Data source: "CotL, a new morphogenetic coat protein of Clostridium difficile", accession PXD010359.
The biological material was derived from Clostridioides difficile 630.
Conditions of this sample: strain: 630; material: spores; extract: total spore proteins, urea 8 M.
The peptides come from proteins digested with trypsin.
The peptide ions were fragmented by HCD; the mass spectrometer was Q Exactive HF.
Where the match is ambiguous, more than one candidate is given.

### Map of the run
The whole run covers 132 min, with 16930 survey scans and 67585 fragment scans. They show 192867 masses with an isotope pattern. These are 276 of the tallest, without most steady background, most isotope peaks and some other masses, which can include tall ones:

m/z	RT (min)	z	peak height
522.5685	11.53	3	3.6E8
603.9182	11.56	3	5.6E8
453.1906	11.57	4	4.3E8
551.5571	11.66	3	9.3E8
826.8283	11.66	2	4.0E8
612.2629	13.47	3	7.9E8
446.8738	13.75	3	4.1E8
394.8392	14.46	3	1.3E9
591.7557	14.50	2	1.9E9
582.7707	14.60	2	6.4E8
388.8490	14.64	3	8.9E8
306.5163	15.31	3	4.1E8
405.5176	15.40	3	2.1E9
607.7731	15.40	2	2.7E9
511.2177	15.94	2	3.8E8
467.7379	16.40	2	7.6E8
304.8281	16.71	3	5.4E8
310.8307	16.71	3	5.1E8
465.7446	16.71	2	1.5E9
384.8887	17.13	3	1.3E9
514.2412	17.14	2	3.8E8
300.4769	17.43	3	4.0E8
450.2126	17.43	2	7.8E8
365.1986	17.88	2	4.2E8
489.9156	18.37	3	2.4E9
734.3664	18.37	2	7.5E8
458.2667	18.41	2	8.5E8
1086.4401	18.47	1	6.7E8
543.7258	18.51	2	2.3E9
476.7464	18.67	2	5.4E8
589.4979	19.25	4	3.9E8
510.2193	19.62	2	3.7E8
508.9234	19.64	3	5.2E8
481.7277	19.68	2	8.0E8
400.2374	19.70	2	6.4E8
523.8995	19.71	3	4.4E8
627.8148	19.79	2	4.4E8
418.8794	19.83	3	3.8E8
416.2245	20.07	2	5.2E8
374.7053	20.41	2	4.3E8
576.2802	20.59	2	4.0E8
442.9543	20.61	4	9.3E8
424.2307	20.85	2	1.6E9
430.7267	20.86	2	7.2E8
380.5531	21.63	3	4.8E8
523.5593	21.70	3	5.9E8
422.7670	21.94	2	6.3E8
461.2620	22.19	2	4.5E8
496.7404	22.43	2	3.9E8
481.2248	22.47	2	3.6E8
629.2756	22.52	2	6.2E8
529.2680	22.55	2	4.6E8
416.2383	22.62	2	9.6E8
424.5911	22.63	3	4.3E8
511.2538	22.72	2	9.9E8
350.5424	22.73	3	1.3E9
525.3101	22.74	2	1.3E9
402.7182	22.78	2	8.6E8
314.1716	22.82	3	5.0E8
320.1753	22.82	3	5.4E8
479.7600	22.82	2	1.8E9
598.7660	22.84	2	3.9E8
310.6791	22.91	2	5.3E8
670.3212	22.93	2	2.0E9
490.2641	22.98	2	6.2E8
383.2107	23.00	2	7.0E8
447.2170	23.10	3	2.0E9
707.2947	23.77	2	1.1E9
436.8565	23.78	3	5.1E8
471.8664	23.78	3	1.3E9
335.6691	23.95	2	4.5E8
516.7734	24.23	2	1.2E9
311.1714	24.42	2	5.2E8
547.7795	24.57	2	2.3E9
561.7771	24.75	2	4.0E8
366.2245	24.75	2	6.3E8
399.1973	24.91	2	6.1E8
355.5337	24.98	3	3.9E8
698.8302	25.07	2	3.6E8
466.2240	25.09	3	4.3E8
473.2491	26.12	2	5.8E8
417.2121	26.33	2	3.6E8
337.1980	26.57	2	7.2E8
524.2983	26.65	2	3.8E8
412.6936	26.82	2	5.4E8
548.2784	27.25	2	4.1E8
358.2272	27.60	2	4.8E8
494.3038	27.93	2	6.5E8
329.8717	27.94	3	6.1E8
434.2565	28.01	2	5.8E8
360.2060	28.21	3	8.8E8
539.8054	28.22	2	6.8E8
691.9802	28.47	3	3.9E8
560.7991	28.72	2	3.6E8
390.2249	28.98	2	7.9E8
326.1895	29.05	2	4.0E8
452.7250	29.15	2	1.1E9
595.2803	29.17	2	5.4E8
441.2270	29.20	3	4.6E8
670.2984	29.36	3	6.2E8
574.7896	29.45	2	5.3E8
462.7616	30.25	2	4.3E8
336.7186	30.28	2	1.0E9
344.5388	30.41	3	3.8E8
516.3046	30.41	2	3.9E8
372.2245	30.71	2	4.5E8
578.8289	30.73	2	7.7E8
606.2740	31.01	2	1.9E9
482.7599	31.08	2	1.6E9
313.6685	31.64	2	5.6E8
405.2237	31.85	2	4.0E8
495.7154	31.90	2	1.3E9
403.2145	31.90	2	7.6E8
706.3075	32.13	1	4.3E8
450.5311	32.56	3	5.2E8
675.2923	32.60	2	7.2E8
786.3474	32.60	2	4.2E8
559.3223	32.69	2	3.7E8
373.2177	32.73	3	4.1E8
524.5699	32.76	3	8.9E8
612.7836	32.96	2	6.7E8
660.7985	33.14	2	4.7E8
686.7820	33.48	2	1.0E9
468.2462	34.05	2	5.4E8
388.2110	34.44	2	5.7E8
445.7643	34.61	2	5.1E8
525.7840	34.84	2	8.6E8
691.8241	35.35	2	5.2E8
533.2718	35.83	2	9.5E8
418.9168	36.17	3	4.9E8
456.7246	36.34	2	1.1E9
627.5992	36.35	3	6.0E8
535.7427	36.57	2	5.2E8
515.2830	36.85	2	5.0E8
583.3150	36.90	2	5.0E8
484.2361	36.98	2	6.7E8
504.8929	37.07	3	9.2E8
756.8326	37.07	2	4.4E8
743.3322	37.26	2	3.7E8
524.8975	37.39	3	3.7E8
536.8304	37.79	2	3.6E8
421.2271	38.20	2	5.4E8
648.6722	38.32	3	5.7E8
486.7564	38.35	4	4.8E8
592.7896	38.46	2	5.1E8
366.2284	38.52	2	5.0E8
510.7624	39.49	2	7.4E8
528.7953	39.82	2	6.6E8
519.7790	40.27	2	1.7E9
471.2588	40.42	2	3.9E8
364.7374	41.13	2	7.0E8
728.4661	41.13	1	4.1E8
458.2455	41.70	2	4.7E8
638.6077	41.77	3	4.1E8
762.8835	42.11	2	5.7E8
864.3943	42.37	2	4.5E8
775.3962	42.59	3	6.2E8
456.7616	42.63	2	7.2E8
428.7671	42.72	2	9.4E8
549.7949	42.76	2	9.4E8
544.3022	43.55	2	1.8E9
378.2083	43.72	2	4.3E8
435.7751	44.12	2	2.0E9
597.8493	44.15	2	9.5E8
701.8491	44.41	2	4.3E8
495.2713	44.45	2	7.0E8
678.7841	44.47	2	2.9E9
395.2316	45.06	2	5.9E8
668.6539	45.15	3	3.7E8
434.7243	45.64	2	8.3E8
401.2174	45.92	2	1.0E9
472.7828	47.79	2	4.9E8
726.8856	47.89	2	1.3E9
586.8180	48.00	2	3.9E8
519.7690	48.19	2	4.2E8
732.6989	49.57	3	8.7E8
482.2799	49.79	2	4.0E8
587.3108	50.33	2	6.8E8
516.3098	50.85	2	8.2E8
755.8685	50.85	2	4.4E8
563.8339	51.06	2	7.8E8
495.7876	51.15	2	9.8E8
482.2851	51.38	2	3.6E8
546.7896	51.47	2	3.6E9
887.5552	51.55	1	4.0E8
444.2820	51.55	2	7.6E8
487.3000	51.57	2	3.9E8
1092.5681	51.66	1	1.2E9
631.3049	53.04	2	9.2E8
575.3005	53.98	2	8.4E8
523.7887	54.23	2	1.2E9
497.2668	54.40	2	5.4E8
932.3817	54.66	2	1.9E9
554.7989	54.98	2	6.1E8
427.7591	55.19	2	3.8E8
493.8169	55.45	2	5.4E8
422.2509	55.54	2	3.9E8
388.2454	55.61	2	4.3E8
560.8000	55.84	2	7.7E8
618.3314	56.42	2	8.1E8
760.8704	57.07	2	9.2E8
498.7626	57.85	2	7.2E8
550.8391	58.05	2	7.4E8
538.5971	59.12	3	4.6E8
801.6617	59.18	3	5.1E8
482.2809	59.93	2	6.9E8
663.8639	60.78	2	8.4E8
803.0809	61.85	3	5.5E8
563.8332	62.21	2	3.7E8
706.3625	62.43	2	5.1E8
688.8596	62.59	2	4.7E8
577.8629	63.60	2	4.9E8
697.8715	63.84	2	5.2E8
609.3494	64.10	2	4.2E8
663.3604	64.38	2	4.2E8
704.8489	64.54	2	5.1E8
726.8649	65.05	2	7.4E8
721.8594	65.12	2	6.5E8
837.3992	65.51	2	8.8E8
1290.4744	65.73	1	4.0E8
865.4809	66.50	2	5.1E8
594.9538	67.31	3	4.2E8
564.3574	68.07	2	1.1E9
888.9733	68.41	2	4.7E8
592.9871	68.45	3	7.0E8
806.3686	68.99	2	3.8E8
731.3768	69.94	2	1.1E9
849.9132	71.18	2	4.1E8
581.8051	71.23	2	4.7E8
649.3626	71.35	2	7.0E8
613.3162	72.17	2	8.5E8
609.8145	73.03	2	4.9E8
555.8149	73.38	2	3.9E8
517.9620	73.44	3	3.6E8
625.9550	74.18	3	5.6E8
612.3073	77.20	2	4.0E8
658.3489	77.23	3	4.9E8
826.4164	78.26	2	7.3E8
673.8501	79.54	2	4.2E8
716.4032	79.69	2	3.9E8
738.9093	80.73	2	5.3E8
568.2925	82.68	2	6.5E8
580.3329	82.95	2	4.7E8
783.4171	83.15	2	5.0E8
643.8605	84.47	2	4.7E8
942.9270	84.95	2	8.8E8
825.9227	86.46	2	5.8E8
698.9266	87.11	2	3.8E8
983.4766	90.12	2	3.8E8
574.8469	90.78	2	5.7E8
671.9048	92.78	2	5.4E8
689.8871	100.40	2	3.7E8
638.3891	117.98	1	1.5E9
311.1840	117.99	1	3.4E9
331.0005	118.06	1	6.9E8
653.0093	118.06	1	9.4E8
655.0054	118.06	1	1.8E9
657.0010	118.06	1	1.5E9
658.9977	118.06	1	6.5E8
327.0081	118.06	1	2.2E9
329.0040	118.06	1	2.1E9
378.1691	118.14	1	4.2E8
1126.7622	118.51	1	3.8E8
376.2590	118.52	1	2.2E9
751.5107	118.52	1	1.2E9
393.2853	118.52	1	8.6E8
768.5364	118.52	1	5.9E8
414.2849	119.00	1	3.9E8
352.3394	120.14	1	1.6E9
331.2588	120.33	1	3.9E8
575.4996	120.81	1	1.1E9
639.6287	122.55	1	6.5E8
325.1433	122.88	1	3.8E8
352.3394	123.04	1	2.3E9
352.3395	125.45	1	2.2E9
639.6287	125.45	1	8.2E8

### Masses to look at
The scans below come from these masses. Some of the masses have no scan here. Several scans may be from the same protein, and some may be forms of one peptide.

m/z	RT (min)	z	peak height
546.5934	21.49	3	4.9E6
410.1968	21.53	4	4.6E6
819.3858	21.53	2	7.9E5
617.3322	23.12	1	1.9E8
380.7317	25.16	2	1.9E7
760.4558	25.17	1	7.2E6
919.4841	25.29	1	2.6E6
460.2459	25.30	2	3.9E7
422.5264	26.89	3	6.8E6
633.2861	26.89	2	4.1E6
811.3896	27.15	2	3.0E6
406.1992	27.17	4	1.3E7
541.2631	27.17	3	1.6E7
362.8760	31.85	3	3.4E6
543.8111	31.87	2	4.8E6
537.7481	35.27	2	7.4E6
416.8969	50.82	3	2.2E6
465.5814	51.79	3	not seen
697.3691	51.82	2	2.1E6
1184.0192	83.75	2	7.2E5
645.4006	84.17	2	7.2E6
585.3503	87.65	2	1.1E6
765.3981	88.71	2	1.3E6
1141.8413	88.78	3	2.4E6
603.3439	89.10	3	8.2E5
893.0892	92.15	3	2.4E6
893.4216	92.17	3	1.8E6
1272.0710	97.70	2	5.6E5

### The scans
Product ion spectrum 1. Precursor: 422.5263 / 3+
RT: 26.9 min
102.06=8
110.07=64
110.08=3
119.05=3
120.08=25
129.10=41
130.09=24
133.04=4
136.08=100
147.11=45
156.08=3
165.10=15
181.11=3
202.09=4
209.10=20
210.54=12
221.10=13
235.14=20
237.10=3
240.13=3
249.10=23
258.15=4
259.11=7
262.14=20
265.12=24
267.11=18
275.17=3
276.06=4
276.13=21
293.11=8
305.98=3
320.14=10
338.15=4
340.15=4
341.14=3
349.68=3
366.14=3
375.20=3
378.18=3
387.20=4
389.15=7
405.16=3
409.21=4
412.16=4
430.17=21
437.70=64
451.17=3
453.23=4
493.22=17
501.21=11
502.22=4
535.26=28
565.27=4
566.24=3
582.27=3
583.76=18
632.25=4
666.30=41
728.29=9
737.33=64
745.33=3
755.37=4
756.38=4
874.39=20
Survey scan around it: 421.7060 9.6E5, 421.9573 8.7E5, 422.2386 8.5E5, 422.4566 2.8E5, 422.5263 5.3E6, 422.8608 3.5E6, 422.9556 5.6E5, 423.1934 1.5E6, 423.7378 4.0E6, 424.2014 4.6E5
Peptide candidates:
1. VYEHAMLC[Carbamidomethyl]DK [confident, 99%]
Protein: Cellobiose-phosphate degrading protein (CD630_30880, Q184S6)
Ions assigned:
immonium Y 136.08
immonium H 110.07
y7++ 437.70
y6 737.33
y1 147.11
y1-H2O 129.10
y5 666.30
y4 535.26
y1-NH3 130.09
int(YE-CO) 265.12
int(EH-H2O) 249.10
int(YEH) 430.17
int(HA) 209.10
a2 235.14
y7 874.39
y2 262.14
int(EH) 267.11
y9++ 583.76
y8-H2O++ 493.22
int(YEHA) 501.21
int(EHA-H2O) 320.14
immonium E 102.06
int(YE) 293.11
int(LC[Carbamidomethyl]D) 389.15
int(EHA) 338.15
int(HAML) 453.23
immonium C(cam) 133.04
y8++ 502.22
int(C[Carbamidomethyl]D) 276.06
int(YEH-H2O) 412.16
int(HAM) 340.15
int(HA-CO) 181.11
b5-H2O 582.27

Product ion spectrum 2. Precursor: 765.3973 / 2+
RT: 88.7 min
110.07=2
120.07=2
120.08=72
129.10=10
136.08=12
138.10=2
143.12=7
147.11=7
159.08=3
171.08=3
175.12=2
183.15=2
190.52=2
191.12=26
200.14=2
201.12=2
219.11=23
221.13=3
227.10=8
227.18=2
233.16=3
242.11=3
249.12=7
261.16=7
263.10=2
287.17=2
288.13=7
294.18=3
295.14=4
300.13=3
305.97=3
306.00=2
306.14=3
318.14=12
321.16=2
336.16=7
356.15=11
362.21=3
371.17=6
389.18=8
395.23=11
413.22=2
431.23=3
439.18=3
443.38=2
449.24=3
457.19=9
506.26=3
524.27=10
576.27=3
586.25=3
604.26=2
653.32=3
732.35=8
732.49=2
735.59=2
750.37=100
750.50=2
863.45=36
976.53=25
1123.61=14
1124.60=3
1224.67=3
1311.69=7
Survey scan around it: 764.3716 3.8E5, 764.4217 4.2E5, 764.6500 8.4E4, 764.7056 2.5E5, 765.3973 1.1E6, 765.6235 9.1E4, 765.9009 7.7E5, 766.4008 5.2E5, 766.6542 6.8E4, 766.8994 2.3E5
Peptide candidates:
1. FASTFLLPEETFK [confident, 99%]
Protein: Transcriptional regulator, Phage-type (CD630_29270, Q184B4)
Ions assigned:
y6 750.37
immonium F 120.08
y7 863.45
a2 191.12
y8 976.53
b2 219.11
y9 1123.61
int(STF-H2O) 318.14
int(PEE) 356.15
y3 395.23
y1-H2O 129.10
y4 524.27
int(PEET) 457.19
int(PE) 227.10
y6-H2O 732.35
b4-H2O 389.18
int(STF) 336.16
y1 147.11
int(FL) 261.16
int(TF) 249.12
y11 1311.69
b3-H2O 288.13
int(TF-CO) 221.13
int(STFL) 449.24
y2 294.18
int(TFL) 362.21
int(FL-CO) 233.16
b3 306.14
y5 653.32
y4-H2O 506.26
y10 1224.67
int(AS) 159.08
int(PEETF) 604.26
int(LL) 227.18

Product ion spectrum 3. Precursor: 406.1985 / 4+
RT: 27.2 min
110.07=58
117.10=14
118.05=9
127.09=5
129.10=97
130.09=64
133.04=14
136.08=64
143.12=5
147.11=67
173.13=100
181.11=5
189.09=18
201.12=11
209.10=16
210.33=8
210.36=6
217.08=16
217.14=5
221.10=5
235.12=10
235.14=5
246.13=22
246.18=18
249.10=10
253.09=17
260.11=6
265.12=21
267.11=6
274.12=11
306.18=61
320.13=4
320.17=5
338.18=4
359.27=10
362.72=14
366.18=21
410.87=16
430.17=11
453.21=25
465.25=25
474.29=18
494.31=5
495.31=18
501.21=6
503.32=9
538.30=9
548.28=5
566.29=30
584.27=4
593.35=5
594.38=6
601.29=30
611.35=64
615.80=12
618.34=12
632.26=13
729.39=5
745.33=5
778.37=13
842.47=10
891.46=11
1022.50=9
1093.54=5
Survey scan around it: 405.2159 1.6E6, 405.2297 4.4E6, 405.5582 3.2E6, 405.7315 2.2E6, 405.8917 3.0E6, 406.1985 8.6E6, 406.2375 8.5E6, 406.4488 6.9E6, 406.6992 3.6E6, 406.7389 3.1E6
Compared with scan 1, the neutral mass is about 356.21 Da heavier. Recurring here: scan 1's y1. Shifted by that mass, divided by the ion's charge: scan 1's y2 to 618.34 (y5 here), y4 to 891.46 (y7 here), y5 to 1022.50 (y8 here), y6 to 1093.54 (y9 here), y7++ to 615.80 (y10++ here).
Peptide candidates:
1. VYEHAMLC[Carbamidomethyl]DKEVK [confident, 99%]
Protein: Cellobiose-phosphate degrading protein (CD630_30880, Q184S6)
Ions assigned:
y1-H2O 129.10
y1 147.11
y1-NH3 130.09
immonium Y 136.08
immonium H 110.07
y2 246.18
y10+++ 410.87
immonium C(cam) 133.04
y6 778.37
y5 618.34
y10++ 615.80
y7 891.46
int(YEH) 430.17
y8 1022.50
y4 503.32
int(YEHA) 501.21
y9 1093.54
a2 235.14
Likely also present: SLHDLVK, charge 2, m/z 406.24; its peaks: b2 201.12, b3 338.18, y3 359.27, b4 453.21, y4 474.29, b5 566.29, y5 611.35

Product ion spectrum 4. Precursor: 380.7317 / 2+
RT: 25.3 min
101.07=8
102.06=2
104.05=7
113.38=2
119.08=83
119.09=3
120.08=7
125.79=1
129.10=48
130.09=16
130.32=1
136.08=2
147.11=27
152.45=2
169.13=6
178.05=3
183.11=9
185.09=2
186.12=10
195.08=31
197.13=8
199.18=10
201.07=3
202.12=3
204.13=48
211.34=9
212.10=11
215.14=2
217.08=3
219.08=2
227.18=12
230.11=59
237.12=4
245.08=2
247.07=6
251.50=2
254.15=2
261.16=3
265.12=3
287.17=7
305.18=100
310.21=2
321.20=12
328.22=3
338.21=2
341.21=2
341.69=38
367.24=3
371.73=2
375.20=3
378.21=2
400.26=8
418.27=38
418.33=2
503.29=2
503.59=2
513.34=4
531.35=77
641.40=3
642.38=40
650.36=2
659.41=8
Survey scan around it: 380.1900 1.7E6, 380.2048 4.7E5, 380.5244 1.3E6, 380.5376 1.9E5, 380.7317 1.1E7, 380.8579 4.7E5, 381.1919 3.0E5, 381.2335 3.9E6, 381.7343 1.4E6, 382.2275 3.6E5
Peptide candidates:
1. TQLLTGK [confident, 99%]
Protein: Cellobiose-phosphate degrading protein (CD630_30880, Q184S6)
Ions assigned:
y3 305.18
y5 531.35
b2 230.11
y1-H2O 129.10
y2 204.13
y6-NH3 642.38
y4 418.27
y1 147.11
y1-NH3 130.09
y6-H2O++ 321.20
int(LL) 227.18
b2-H2O 212.10
y2-H2O 186.12
int(LL-CO) 199.18
int(LT-H2O) 197.13
y6 659.41
y4-H2O 400.26
immonium Q 101.07
y3-H2O 287.17
y5-H2O 513.34
int(LLT) 328.22
a2 202.12
y6-H2O 641.40
parent-H2O++ 371.73
int(LT) 215.14
int(LLT-H2O) 310.21

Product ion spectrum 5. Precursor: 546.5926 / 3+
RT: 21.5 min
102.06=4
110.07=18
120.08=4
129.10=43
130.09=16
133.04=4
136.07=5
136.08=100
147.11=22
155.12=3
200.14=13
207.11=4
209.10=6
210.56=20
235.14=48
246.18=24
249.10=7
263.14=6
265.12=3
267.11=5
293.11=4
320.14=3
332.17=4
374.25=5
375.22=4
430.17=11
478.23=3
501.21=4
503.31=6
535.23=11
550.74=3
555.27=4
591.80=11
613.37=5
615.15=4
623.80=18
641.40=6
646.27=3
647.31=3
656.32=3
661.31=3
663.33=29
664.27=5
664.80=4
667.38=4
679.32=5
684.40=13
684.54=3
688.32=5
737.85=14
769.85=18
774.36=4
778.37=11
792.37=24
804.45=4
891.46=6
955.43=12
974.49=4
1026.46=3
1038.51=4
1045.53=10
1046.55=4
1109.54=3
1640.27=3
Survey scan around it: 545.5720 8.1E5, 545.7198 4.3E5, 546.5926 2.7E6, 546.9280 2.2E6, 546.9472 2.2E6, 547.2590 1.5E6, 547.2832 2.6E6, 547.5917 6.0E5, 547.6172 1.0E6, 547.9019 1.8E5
Relative to scan 3, the neutral mass is about 15.99 Da heavier. The peaks in common include scan 3's y1, y2, y6 and y7. Moved by the same mass, divided by the ion's charge: scan 3's y8 to 1038.51, y9 to 1109.54, y10++ to 623.80.
Peptide candidates:
1. VYEHAM[Oxidation]LC[Carbamidomethyl]DKEVK [confident, 99%]
Protein: Cellobiose-phosphate degrading protein (CD630_30880, Q184S6)
Ions assigned:
immonium Y 136.08
a2 235.14
y1-H2O 129.10
y2 246.18
y1 147.11
y10++ 623.80
immonium H 110.07
y12++ 769.85
y1-NH3 130.09
y12-CH4SO++ 737.85
y6 778.37
int(YEH) 430.17
y10-CH4SO++ 591.80
int(EH-H2O) 249.10
int(HA) 209.10
y7 891.46
b2 263.14
y11++ 688.32
y11-H2O++ 679.32
int(EH) 267.11
immonium C(cam) 133.04
immonium E 102.06
y8-CH4SO 974.49
y8 1038.51
int(AM[Oxidation]L) 332.17
int(YEHA) 501.21
y9++ 555.27
int(YE) 293.11
y3 375.22
int(YE-CO) 265.12
y9 1109.54

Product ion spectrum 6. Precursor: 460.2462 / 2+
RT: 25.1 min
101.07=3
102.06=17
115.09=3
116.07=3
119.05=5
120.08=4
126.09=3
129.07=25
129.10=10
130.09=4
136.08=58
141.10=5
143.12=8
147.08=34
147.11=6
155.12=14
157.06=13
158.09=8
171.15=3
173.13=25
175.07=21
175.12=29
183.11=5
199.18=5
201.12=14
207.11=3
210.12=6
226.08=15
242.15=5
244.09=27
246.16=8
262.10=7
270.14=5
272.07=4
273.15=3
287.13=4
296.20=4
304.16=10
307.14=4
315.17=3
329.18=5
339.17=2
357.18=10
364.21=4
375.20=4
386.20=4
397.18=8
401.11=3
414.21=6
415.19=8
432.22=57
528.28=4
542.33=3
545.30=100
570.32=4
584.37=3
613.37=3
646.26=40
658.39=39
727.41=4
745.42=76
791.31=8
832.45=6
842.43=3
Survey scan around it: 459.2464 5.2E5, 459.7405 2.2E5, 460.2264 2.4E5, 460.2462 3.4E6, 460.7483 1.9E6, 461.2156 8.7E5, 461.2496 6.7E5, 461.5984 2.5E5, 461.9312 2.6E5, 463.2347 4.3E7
Peptide candidates:
1. SSSLIQER [confident, 99%]
Protein: Cellobiose-phosphate degrading protein (CD630_30880, Q184S6)
Ions assigned:
y4 545.30
y6 745.42
y3 432.22
y5 658.39
a2 147.08
y1 175.12
b3-H2O 244.09
int(SL-CO) 173.13
b2 175.07
immonium E 102.06
int(SL) 201.12
b2-H2O 157.06
b4-H2O 357.18
y2 304.16
y3-NH3 415.19
y1-NH3 158.09
b3 262.10
y7 832.45
y3-H2O 414.21
int(IQ) 242.15
int(SL-H2O) 183.11
y6-H2O 727.41
y6-H2O++ 364.21
y2-NH3 287.13
y4-NH3 528.28
y4++ 273.15
immonium Q 101.07

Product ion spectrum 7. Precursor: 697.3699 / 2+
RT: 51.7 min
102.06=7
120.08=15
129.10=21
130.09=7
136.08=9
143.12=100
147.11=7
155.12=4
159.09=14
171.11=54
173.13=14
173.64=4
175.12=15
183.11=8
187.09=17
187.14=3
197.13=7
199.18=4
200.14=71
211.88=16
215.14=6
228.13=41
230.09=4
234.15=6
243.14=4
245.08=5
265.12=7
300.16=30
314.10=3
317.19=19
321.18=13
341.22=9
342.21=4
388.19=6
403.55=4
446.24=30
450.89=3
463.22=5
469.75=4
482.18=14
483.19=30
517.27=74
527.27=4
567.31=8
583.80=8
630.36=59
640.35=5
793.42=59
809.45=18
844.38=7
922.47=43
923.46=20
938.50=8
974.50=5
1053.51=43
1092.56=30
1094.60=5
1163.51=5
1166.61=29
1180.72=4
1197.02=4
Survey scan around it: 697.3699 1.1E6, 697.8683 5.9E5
Peptide candidates:
1. NLLDEGGKFVSSK [confident, 99%]
Protein: Cellobiose-phosphate degrading protein (CD630_30880, Q184S6)
Ions assigned:
a2 200.14
y10 1053.51
b2 228.13
y11 1166.61
y1-H2O 129.10
y8 809.45
immonium F 120.08
y3 321.18
b3 341.22
y9 938.50
y11++ 583.80
y5 567.31
y1 147.11
y1-NH3 130.09
immonium E 102.06
y2 234.15
b9 974.50
y12++ 640.35
y10++ 527.27
y9++ 469.75

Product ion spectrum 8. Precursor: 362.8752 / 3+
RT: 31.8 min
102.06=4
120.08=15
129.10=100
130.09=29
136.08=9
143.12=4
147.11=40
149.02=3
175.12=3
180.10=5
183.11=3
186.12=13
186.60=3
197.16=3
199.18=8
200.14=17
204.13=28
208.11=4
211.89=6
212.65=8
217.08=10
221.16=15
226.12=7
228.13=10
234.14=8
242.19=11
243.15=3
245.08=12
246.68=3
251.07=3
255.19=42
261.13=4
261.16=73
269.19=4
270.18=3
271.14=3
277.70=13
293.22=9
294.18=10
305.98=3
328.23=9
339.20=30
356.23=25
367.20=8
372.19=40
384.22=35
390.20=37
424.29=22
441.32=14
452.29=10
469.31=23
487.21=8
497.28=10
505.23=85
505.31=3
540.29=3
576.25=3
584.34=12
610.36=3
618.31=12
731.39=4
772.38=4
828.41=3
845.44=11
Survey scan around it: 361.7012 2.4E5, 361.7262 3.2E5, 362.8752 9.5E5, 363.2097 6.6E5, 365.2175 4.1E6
Peptide candidates:
1. IKNLLDEGGK [confident, 99%]
Protein: Cellobiose-phosphate degrading protein (CD630_30880, Q184S6)
Ions assigned:
y1-H2O 129.10
y5 505.23
y3 261.16
y1 147.11
y4-H2O 372.19
y4 390.20
b3-NH3 339.20
y1-NH3 130.09
y2 204.13
b3 356.23
b4 469.31
int(NL-CO) 200.14
a4 441.32
y2-H2O 186.12
y6 618.31
int(DE) 245.08
b2 242.19
y8 845.44
int(DE-CO) 217.08
b4-NH3 452.29
int(NL) 228.13
a3 328.23
y5-H2O 487.21
immonium E 102.06
y7 731.39
y8-NH3 828.41
y3-H2O 243.15
y4-H2O++ 186.60

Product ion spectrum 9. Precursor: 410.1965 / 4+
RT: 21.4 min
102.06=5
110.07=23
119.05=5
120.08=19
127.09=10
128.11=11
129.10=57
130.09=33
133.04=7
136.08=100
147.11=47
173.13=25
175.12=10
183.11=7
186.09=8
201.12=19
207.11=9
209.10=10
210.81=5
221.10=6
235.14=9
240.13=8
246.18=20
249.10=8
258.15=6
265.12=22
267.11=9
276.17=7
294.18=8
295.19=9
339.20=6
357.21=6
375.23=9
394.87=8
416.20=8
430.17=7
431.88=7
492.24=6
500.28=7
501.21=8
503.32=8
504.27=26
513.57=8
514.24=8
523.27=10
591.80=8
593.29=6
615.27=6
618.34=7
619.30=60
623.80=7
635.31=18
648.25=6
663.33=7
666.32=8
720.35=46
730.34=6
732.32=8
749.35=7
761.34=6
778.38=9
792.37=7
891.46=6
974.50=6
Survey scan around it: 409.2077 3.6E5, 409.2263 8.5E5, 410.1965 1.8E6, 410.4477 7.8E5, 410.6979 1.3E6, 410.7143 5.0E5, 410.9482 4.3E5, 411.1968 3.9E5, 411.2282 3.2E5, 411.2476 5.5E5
The same neutral mass as scan 5, in a different charge state and at about the same time. The peaks in common include scan 5's y1, y2, y6, y7 and y10++.
Peptide candidates:
1. VYEHAM[Oxidation]LC[Carbamidomethyl]DKEVK [confident, 99%]
Protein: Cellobiose-phosphate degrading protein (CD630_30880, Q184S6)
Ions assigned:
immonium Y 136.08
y1-H2O 129.10
y1 147.11
y1-NH3 130.09
immonium H 110.07
y2 246.18
y6 778.38
a2 235.14
y10+++ 416.20
y4 503.32
y10-CH4SO++ 591.80
int(YEHA) 501.21
y12+++ 513.57
y10++ 623.80
int(YEH) 430.17
immonium C(cam) 133.04
y5 618.34
y3-H2O 357.21
y7 891.46
y8-CH4SO 974.50
immonium E 102.06

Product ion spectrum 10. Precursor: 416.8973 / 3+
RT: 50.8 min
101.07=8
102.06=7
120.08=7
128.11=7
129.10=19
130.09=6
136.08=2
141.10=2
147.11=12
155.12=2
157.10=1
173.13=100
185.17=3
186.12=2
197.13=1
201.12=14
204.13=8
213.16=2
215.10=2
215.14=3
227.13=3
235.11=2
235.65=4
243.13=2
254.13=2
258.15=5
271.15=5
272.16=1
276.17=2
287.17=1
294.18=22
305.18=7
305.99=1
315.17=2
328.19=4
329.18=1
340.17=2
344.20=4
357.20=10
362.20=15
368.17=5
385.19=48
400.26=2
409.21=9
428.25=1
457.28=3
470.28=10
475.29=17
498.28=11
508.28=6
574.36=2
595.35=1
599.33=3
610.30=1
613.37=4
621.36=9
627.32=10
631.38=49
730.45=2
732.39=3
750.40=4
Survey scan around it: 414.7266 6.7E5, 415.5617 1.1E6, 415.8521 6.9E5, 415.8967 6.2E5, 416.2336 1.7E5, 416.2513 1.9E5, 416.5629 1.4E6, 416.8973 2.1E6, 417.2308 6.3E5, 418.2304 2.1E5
Peptide candidates:
1. RNNIELVDFK picked at isotope +1 [confident, 99%]
Protein: Cellobiose-phosphate degrading protein (CD630_30880, Q184S6)
Ions assigned:
b3 385.19
y2 294.18
y1-H2O 129.10
y1 147.11
b4 498.28
a3 357.20
b5 627.32
a4 470.28
y5 621.36
y3 409.21
immonium E 102.06
immonium F 120.08
y1-NH3 130.09
y4 508.28
b3-NH3 368.17
b2 271.15
y6 750.40
int(LVD) 328.19
a5 599.33
y6-H2O 732.39
y2-H2O 276.17
b2-NH3 254.13
b5-NH3 610.30

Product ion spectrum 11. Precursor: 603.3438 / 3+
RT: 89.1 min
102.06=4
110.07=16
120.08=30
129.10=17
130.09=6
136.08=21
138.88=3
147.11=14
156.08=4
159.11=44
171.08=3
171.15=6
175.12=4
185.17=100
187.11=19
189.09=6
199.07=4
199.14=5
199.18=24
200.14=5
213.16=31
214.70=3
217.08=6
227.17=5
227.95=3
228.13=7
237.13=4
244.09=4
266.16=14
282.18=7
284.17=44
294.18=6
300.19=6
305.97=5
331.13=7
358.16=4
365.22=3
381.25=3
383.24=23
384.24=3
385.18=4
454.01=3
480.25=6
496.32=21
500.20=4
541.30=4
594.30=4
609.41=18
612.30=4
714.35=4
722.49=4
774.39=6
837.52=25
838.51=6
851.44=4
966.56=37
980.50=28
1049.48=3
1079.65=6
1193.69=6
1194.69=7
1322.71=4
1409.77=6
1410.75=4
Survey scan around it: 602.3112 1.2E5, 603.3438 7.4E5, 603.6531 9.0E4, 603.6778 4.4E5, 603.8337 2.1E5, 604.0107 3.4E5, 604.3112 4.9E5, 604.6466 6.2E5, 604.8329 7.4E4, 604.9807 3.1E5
Peptide candidates:
1. IVSVSENLEDIIIVHK [confident, 99%]
Protein: Uncharacterized protein (CD630_15461, F3Y632)
Ions assigned:
a2 185.17
int(VS-CO) 159.11
y2 284.17
y8 966.56
b2 213.16
y7 837.52
int(II-CO) 199.18
y3 383.24
y4 496.32
int(VS) 187.11
y5 609.41
y1-H2O 129.10
immonium H 110.07
y2-H2O 266.16
y1 147.11
int(SEN) 331.13
int(NL) 228.13
y10 iso1 1194.69
b3-H2O 282.18
int(SE) 217.08
y9 1079.65
y12 1409.77
y10 1193.69
int(SE-CO) 189.09
y1-NH3 130.09
b3 300.19
int(II) 227.17
int(NL-CO) 200.14
int(VH) 237.13
immonium E 102.06
y6 722.49
int(SE-H2O) 199.07
int(EN) 244.09
int(LED) 358.16
b4-H2O 381.25

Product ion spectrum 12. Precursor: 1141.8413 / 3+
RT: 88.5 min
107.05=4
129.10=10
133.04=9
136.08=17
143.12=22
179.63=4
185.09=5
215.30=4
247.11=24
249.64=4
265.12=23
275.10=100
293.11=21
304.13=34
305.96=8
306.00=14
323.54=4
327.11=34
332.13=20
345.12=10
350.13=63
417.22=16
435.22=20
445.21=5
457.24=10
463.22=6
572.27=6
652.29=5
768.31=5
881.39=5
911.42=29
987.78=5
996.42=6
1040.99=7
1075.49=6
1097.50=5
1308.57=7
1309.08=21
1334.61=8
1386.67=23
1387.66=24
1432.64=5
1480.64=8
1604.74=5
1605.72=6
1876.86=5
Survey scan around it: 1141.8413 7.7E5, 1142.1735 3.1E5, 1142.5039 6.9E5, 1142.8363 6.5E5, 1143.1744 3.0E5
Peptide candidates:
1. EYGIPSC[Carbamidomethyl]PYYLDSC[Carbamidomethyl]ISMPSKYPQNDFYK picked at isotope +1 [probable, 90%]
Protein: Cellobiose-phosphate degrading protein (CD630_30880, Q184S6)
Ions assigned:
b2-H2O 275.10
b3 350.13
int(PSC[Carbamidomethyl]-H2O) 327.11
y7 911.42
y11 iso1 1387.66
y11 1386.67
a2 265.12
y21++ iso1 1309.08
b2 293.11
a4 435.22
b3-H2O 332.13
immonium Y 136.08
y3 457.24
int(PSC[Carbamidomethyl]) 345.12
y1-H2O 129.10
immonium C(cam) 133.04
y24++ 1480.64
y21++ 1308.57
y4 572.27
b4 463.22
b4-H2O 445.21
int(PYYLD) 652.29
y13 1604.74
int(PS) 185.09
int(PSC[Carbamidomethyl]PYY) 768.31

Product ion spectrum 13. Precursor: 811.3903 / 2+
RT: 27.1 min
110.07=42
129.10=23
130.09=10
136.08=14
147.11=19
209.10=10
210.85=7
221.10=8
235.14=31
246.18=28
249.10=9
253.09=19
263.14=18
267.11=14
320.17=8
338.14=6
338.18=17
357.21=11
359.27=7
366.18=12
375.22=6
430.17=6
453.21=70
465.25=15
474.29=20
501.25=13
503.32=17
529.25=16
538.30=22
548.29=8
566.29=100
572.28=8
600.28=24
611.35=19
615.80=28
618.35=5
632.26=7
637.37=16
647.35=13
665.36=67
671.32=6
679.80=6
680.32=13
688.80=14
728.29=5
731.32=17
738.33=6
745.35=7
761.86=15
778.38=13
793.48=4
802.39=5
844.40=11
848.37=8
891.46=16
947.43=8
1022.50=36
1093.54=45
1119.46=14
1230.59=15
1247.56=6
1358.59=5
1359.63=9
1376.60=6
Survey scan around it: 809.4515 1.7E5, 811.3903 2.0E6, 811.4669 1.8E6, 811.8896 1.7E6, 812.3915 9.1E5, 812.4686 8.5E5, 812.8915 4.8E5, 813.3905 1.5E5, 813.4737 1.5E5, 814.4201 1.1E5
Same neutral mass as scan 3, at another charge and at about the same time. The peaks in common include that scan's y2, y4, y5, y6, y7, y8, y9 and y10++.
Peptide candidates:
1. VYEHAMLC[Carbamidomethyl]DKEVK [confident, 99%]
Protein: Cellobiose-phosphate degrading protein (CD630_30880, Q184S6)
Ions assigned:
y9 1093.54
immonium H 110.07
y8 1022.50
a2 235.14
y2 246.18
y10++ 615.80
b5 600.28
y1-H2O 129.10
y1 147.11
b2 263.14
y4 503.32
b6 731.32
b4 529.25
y7 891.46
y10 1230.59
y12++ 761.86
b11++ 688.80
b9 1119.46
int(EH) 267.11
immonium Y 136.08
y11++ 680.32
y6 778.38
a4 501.25
y3-H2O 357.21
b7 844.40
int(HA) 209.10
y1-NH3 130.09
int(EH-H2O) 249.10
y11 1359.63
a5 572.28
y3 375.22
int(YEH) 430.17
b12++ 738.33
b10 1247.56
b11-H2O++ 679.80
y11-H2O++ 671.32
b11 1376.60
int(EHA) 338.14
parent-H2O++ 802.39
y5 618.35
b11-H2O 1358.59

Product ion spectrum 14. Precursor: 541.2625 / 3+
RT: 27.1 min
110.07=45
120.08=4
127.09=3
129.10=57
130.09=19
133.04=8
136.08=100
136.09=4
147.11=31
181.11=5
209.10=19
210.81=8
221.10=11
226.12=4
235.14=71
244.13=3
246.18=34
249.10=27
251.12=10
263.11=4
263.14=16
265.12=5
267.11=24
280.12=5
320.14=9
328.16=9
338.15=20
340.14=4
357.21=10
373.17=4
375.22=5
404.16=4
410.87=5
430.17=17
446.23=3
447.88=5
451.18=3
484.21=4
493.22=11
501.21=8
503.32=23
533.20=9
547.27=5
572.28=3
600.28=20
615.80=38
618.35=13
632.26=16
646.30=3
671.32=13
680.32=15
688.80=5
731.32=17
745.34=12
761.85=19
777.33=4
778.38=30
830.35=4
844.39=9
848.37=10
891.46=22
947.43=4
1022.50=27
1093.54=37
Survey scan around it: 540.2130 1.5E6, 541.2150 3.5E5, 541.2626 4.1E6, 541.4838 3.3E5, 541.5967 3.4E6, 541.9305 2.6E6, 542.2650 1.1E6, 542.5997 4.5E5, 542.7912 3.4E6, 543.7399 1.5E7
The same neutral mass as scan 13, at another charge and at about the same time. The peaks in common include that scan's y5, y6, y7, y8, y9, y10++, y11++ and y12++.
Peptide candidates:
1. VYEHAMLC[Carbamidomethyl]DKEVK [confident, 99%]
Protein: Cellobiose-phosphate degrading protein (CD630_30880, Q184S6)
Ions assigned:
immonium Y 136.08
a2 235.14
y1-H2O 129.10
immonium H 110.07
y10++ 615.80
y9 1093.54
y2 246.18
y1 147.11
y6 778.38
y8 1022.50
int(EH-H2O) 249.10
int(EH) 267.11
y4 503.32
y7 891.46
int(EHA) 338.15
b5 600.28
y12++ 761.85
y1-NH3 130.09
int(HA) 209.10
int(YEH) 430.17
b6 731.32
b2 263.14
y11++ 680.32
y11-H2O++ 671.32
y5 618.35
y3-H2O 357.21
int(C[Carbamidomethyl]DKE) 533.20
b7 844.39
int(EHA-H2O) 320.14
int(YEHA) 501.21
immonium C(cam) 133.04
int(HA-CO) 181.11
y9++ 547.27
y10+++ 410.87
y3 375.22
b11++ 688.80
int(DKE) 373.17
int(HAM) 340.14
int(C[Carbamidomethyl]DK) 404.16
y7++ 446.23
a5 572.28
int(DK) 244.13

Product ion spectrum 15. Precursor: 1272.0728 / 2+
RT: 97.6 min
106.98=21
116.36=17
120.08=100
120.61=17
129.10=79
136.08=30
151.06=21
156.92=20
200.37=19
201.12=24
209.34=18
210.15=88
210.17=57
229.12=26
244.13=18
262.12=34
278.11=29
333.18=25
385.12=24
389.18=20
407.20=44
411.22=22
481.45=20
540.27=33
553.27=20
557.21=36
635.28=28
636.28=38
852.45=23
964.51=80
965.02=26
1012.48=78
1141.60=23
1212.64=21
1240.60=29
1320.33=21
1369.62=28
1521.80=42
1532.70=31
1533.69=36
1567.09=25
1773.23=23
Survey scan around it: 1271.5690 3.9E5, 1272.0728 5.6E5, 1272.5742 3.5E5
Peptide candidates:
1. EVFNYEEVYEEVC[Carbamidomethyl]AQIETYK picked at isotope +1 [probable, 90%]
Protein: Cellobiose-phosphate degrading protein (CD630_30880, Q184S6)
Ions assigned:
immonium F 120.08
y1-H2O 129.10
y8 1012.48
b5-NH3 636.28
y12 iso1 1533.69
y4 540.27
y12 1532.70
immonium Y 136.08
y10 1240.60
b5-H2O 635.28
y11 1369.62
b2 229.12
a2 201.12
y7 852.45
y3 411.22

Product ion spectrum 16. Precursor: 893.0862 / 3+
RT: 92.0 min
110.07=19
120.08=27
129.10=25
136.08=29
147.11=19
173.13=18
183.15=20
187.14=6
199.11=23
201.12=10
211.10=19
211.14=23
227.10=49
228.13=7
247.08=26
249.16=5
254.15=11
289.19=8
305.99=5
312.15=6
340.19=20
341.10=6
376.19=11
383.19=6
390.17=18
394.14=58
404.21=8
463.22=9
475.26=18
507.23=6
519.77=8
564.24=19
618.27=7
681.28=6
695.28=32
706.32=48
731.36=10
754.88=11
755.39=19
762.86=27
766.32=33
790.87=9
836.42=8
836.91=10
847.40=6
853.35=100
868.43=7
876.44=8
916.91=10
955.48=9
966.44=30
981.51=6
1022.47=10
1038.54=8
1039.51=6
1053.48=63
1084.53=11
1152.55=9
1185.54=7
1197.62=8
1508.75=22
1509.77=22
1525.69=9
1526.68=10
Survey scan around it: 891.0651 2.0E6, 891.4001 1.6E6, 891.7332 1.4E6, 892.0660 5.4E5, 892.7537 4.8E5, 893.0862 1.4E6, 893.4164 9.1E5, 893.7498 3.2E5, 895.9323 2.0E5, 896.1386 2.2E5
Peptide candidates:
1. LPEYIDIHGIEEDVSISAMC[Carbamidomethyl]DAAK picked at isotope +1 [confident, 99%]
Protein: Cellobiose-phosphate degrading protein (CD630_30880, Q184S6)
Ions assigned:
y8 853.35
y10 1053.48
int(PE) 227.10
y7 766.32
y6 695.28
y9 966.44
immonium Y 136.08
b13++ 762.86
y1-H2O 129.10
b2 211.14
int(PE-CO) 199.11
a2 183.15
b3 340.19
y1 147.11
y5 564.24
immonium H 110.07
int(PEY) 390.17
y2-NH3 201.12
y17++ 916.91
b6 731.36
y11 1152.55
y3 289.19
y4 404.21
b9 1038.54
b9++ 519.77
b21-H2O++ 1185.54
b8 981.51

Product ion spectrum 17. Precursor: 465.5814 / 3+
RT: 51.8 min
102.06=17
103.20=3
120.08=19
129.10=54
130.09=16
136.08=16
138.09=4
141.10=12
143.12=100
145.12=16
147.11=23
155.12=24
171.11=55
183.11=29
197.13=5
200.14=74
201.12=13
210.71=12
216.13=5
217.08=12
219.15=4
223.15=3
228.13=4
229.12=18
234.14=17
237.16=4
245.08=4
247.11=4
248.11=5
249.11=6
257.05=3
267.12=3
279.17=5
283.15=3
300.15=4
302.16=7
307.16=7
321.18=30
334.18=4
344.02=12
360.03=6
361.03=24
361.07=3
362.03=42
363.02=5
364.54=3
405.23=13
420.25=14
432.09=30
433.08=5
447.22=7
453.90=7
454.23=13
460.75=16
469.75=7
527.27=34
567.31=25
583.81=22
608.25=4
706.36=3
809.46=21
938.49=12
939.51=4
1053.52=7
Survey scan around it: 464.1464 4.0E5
Peptide candidates:
1. NLLDEGGKFVSSK picked at isotope +1 [probable, 90%]
2. N[Deamidated]LLDEGGKFVSSK [unlikely, 5%]
The extra dalton could be deamidation or an isotope peak.
Protein: Cellobiose-phosphate degrading protein (CD630_30880, Q184S6)
Ions assigned for the first candidate:
a2 200.14
y1-H2O 129.10
y10++ 527.27
y3 321.18
y5 567.31
y1 147.11
y11++ 583.81
y8 809.46
immonium F 120.08
y2 234.14
immonium E 102.06
y9-H2O++ 460.75
y1-NH3 130.09
y4 420.25
y8++ 405.23
y9 938.49
y9++ 469.75
y10 1053.52
y2-H2O 216.13
int(FVS) 334.18
b2 228.13

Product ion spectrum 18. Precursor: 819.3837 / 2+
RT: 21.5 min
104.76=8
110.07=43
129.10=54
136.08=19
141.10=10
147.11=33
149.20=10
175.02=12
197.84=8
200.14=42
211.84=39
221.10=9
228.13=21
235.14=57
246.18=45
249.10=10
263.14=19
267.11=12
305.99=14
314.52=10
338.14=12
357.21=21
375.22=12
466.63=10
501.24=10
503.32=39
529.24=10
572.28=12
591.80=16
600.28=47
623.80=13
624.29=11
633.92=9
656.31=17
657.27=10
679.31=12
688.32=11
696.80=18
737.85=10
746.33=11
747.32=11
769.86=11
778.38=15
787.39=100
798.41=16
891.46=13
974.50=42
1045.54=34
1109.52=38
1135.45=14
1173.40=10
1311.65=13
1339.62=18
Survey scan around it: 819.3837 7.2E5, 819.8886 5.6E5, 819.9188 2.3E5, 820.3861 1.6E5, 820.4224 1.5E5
Same neutral mass as scan 5, at another charge and at about the same time. Shared peaks include scan 5's y2, y3, y6, y7, y9, y10++, y11++ and y12++.
Peptide candidates:
1. VYEHAM[Oxidation]LC[Carbamidomethyl]DKEVK [confident, 99%]
Protein: Cellobiose-phosphate degrading protein (CD630_30880, Q184S6)
Ions assigned:
parent-CH4SO++ 787.39
a2 235.14
y1-H2O 129.10
b5 600.28
y2 246.18
immonium H 110.07
y8-CH4SO 974.50
y4 503.32
y9 1109.52
y9-CH4SO 1045.54
y1 147.11
y3-H2O 357.21
b2 263.14
immonium Y 136.08
b11++ 696.80
y10-CH4SO++ 591.80
y6 778.38
b9 1135.45
y11-CH4SO 1311.65
y10++ 623.80
y7 891.46
y3 375.22
y11-H2O++ 679.31
int(EH) 267.11
a5 572.28
y11++ 688.32
b6 747.32
y12++ 769.86
b12++ 746.33
b4 529.24
int(EH-H2O) 249.10
y12-CH4SO++ 737.85

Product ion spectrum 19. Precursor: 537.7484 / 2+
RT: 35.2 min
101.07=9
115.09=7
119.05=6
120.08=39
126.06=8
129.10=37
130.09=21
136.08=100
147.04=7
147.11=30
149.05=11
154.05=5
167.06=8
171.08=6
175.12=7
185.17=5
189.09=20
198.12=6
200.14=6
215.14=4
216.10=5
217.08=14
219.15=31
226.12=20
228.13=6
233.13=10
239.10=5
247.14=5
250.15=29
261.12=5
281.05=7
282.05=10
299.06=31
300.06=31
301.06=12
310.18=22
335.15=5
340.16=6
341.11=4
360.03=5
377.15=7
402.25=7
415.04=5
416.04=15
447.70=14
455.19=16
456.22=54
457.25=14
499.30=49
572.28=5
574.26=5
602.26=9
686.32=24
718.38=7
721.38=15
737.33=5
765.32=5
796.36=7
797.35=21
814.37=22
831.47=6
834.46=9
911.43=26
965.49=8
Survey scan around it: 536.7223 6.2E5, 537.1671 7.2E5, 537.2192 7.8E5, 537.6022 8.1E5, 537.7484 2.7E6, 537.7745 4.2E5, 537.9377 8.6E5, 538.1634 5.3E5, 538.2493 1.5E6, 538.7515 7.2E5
Peptide candidates:
1. YPQNDFYK [confident, 99%]
Protein: Cellobiose-phosphate degrading protein (CD630_30880, Q184S6)
Ions assigned:
immonium Y 136.08
y7++ 456.22
immonium F 120.08
y1-H2O 129.10
y1 147.11
y7 911.43
y5 686.32
y2 310.18
y6 814.37
y6-NH3 797.35
y1-NH3 130.09
int(PQ) 226.12
int(PQND) 455.19
y3 457.25
y7-NH3++ 447.70
a2 233.13
immonium Q 101.07
int(PQNDF) 602.26
int(NDF) 377.15
y6-H2O 796.36
int(PQN) 340.16
int(PQ-CO) 198.12
y4 572.28
y5-NH3++ 335.15
a6 737.33
b2 261.12
b6 765.32

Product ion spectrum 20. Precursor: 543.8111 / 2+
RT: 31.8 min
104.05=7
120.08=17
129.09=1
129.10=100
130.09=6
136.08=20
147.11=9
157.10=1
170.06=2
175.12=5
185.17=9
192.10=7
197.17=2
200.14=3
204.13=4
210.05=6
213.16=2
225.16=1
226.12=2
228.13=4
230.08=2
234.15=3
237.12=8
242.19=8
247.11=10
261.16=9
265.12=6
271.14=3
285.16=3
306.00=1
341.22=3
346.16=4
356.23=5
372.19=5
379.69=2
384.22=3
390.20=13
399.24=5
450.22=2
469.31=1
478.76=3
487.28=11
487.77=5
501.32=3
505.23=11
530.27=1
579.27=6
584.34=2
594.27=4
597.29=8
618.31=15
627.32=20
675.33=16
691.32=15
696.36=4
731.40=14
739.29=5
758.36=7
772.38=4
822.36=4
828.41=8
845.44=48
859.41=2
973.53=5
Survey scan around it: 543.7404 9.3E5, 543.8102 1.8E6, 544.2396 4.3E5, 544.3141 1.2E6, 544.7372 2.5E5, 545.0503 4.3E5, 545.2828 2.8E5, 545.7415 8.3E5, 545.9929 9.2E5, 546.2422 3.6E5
The same neutral mass as scan 8, at another charge and at about the same time. Recurring here: scan 8's y1, y2, y3, y4, y5, y6, y7 and y8.
Peptide candidates:
1. IKNLLDEGGK [confident, 99%]
Protein: Cellobiose-phosphate degrading protein (CD630_30880, Q184S6)
Ions assigned:
y1-H2O 129.10
y8 845.44
y6 618.31
y7 731.40
y4 390.20
y9++ 487.28
y5 505.23
y3 261.16
y1 147.11
y8-NH3 828.41
b2 242.19
y1-NH3 130.09
y4-H2O 372.19
b3 356.23
y9 973.53
y2 204.13
y9-NH3++ 478.76
int(NLL) 341.22
b2-NH3 225.16
b4 469.31

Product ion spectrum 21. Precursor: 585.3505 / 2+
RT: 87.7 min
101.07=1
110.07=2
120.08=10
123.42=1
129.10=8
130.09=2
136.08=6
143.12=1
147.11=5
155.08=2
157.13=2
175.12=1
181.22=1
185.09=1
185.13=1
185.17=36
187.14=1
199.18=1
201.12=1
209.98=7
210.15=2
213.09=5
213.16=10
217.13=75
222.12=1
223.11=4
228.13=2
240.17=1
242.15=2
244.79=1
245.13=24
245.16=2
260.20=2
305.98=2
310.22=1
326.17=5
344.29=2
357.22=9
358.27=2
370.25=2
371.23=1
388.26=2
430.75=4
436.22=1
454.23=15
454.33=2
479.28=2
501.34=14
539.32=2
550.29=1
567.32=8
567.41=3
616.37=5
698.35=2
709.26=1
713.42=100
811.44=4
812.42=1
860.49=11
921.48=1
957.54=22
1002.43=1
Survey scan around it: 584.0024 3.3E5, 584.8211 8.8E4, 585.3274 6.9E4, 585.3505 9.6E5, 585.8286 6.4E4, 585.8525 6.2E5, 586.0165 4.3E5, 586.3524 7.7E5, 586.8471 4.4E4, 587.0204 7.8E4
Peptide candidates:
1. VIPFPDLQLK [confident, 99%]
Protein: Transcriptional regulator, Phage-type (CD630_29270, Q184B4)
Ions assigned:
y6 713.42
int(PF-CO) 217.13
a2 185.17
int(PF) 245.13
y8 957.54
int(PDLQ) 454.23
y4 501.34
y7 860.49
b2 213.16
immonium F 120.08
y6++ 357.22
int(PDLQL) 567.32
y1-H2O 129.10
int(PDL) 326.17
int(PD) 213.09
y1 147.11
y5 616.37
y7++ 430.75
y3 388.26
y8++ 479.28
int(LQ) 242.15
int(PFPDLQ) 698.35
y2 260.20
y3-H2O 370.25
y1-NH3 130.09
immonium Q 101.07
b3 310.22
y3-NH3 371.23
int(PD-CO) 185.09

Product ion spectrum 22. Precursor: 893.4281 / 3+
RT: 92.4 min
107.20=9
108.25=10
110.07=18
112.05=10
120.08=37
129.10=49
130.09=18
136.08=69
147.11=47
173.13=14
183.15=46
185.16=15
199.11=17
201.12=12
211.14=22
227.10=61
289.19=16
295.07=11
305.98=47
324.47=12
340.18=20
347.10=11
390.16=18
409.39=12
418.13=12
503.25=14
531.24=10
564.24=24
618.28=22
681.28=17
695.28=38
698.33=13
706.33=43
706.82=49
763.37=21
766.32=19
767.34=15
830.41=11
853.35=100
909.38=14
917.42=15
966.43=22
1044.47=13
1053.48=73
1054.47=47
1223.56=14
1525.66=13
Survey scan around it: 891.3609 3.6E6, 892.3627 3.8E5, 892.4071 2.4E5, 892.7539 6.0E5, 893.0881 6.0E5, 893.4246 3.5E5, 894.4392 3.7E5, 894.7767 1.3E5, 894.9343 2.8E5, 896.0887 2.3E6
Peptide candidates:
1. LPEYIDIHGIEEDVSISAMC[Carbamidomethyl]DAAK picked at isotope +2 [confident, 99%]
Protein: Cellobiose-phosphate degrading protein (CD630_30880, Q184S6)
Ions assigned:
y8 853.35
y10 1053.48
immonium Y 136.08
int(PE) 227.10
y1-H2O 129.10
y1 147.11
a2 183.15
y6 695.28
y5 564.24
y9 966.43
b2 211.14
int(PEYID) 618.28
b3 340.18
y7 766.32
y1-NH3 130.09
int(PEY) 390.16
immonium H 110.07
int(PE-CO) 199.11
y3 289.19
b4 503.25
y14 1525.66
y2-NH3 201.12
int(C[Carbamidomethyl]DA) 347.10

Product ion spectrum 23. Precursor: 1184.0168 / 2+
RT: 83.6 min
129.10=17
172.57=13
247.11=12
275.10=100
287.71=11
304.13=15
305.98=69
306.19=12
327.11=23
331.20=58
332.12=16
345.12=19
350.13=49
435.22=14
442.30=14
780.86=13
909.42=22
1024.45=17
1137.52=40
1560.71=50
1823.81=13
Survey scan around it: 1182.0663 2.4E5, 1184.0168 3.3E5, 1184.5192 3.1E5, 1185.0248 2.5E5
Peptide candidates:
1. EYGIPSC[Carbamidomethyl]PYYLDSC[Carbamidomethyl]ISMPSK [probable, 90%]
Protein: Cellobiose-phosphate degrading protein (CD630_30880, Q184S6)
Ions assigned:
b2-H2O 275.10
y3 331.20
y13 1560.71
b3 350.13
y10 1137.52
int(PSC[Carbamidomethyl]-H2O) 327.11
y8 909.42
int(PSC[Carbamidomethyl]) 345.12
y1-H2O 129.10
y9 1024.45
b3-H2O 332.12
y13++ 780.86

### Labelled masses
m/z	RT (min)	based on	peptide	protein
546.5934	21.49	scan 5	VYEHAM[Oxidation]LC[Carbamidomethyl]DKEVK	Cellobiose-phosphate degrading protein (Q184S6)
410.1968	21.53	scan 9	VYEHAM[Oxidation]LC[Carbamidomethyl]DKEVK	Cellobiose-phosphate degrading protein (Q184S6)
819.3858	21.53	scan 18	VYEHAM[Oxidation]LC[Carbamidomethyl]DKEVK	Cellobiose-phosphate degrading protein (Q184S6)
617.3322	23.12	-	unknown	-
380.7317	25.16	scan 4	TQLLTGK	Cellobiose-phosphate degrading protein (Q184S6)
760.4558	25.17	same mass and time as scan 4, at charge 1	TQLLTGK	Cellobiose-phosphate degrading protein (Q184S6)
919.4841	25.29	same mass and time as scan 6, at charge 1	SSSLIQER	Cellobiose-phosphate degrading protein (Q184S6)
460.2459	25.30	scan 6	SSSLIQER	Cellobiose-phosphate degrading protein (Q184S6)
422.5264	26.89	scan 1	VYEHAMLC[Carbamidomethyl]DK	Cellobiose-phosphate degrading protein (Q184S6)
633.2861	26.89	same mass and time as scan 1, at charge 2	VYEHAMLC[Carbamidomethyl]DK	Cellobiose-phosphate degrading protein (Q184S6)
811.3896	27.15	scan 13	VYEHAMLC[Carbamidomethyl]DKEVK	Cellobiose-phosphate degrading protein (Q184S6)
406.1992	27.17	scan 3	VYEHAMLC[Carbamidomethyl]DKEVK	Cellobiose-phosphate degrading protein (Q184S6)
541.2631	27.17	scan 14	VYEHAMLC[Carbamidomethyl]DKEVK	Cellobiose-phosphate degrading protein (Q184S6)
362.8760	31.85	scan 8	IKNLLDEGGK	Cellobiose-phosphate degrading protein (Q184S6)
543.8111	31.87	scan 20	IKNLLDEGGK	Cellobiose-phosphate degrading protein (Q184S6)
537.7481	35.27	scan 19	YPQNDFYK	Cellobiose-phosphate degrading protein (Q184S6)
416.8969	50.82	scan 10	RNNIELVDFK picked at isotope +1	Cellobiose-phosphate degrading protein (Q184S6)
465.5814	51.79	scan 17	NLLDEGGKFVSSK picked at isotope +1	Cellobiose-phosphate degrading protein (Q184S6)
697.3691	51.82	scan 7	NLLDEGGKFVSSK	Cellobiose-phosphate degrading protein (Q184S6)
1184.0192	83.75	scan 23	EYGIPSC[Carbamidomethyl]PYYLDSC[Carbamidomethyl]ISMPSK	Cellobiose-phosphate degrading protein (Q184S6)
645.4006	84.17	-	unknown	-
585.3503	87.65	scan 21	VIPFPDLQLK	Transcriptional regulator, Phage-type (Q184B4)
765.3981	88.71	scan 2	FASTFLLPEETFK	Transcriptional regulator, Phage-type (Q184B4)
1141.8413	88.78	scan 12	EYGIPSC[Carbamidomethyl]PYYLDSC[Carbamidomethyl]ISMPSKYPQNDFYK picked at isotope +1	Cellobiose-phosphate degrading protein (Q184S6)
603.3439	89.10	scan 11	IVSVSENLEDIIIVHK	Uncharacterized protein (F3Y632)
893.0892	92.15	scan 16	LPEYIDIHGIEEDVSISAMC[Carbamidomethyl]DAAK picked at isotope +1	Cellobiose-phosphate degrading protein (Q184S6)
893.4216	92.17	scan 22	LPEYIDIHGIEEDVSISAMC[Carbamidomethyl]DAAK picked at isotope +2	Cellobiose-phosphate degrading protein (Q184S6)
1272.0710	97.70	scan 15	EVFNYEEVYEEVC[Carbamidomethyl]AQIETYK picked at isotope +1	Cellobiose-phosphate degrading protein (Q184S6)

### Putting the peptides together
- Scans 1, 3, 4, 5, 6, 7, 8, 9, 10, 12, 13, 14, 15, 16, 17, 18, 19, 20, 22 and 23: 12 peptides of Cellobiose-phosphate degrading protein (CD630_30880, Q184S6). These scans cover residues 75-89, 93-119, 125-176, 213-233 and 238-247 of its 256 residues.
- Scans 2 and 21: 2 peptides of Transcriptional regulator, Phage-type (CD630_29270, Q184B4). These scans cover residues 235-247 and 370-379 of its 382 residues.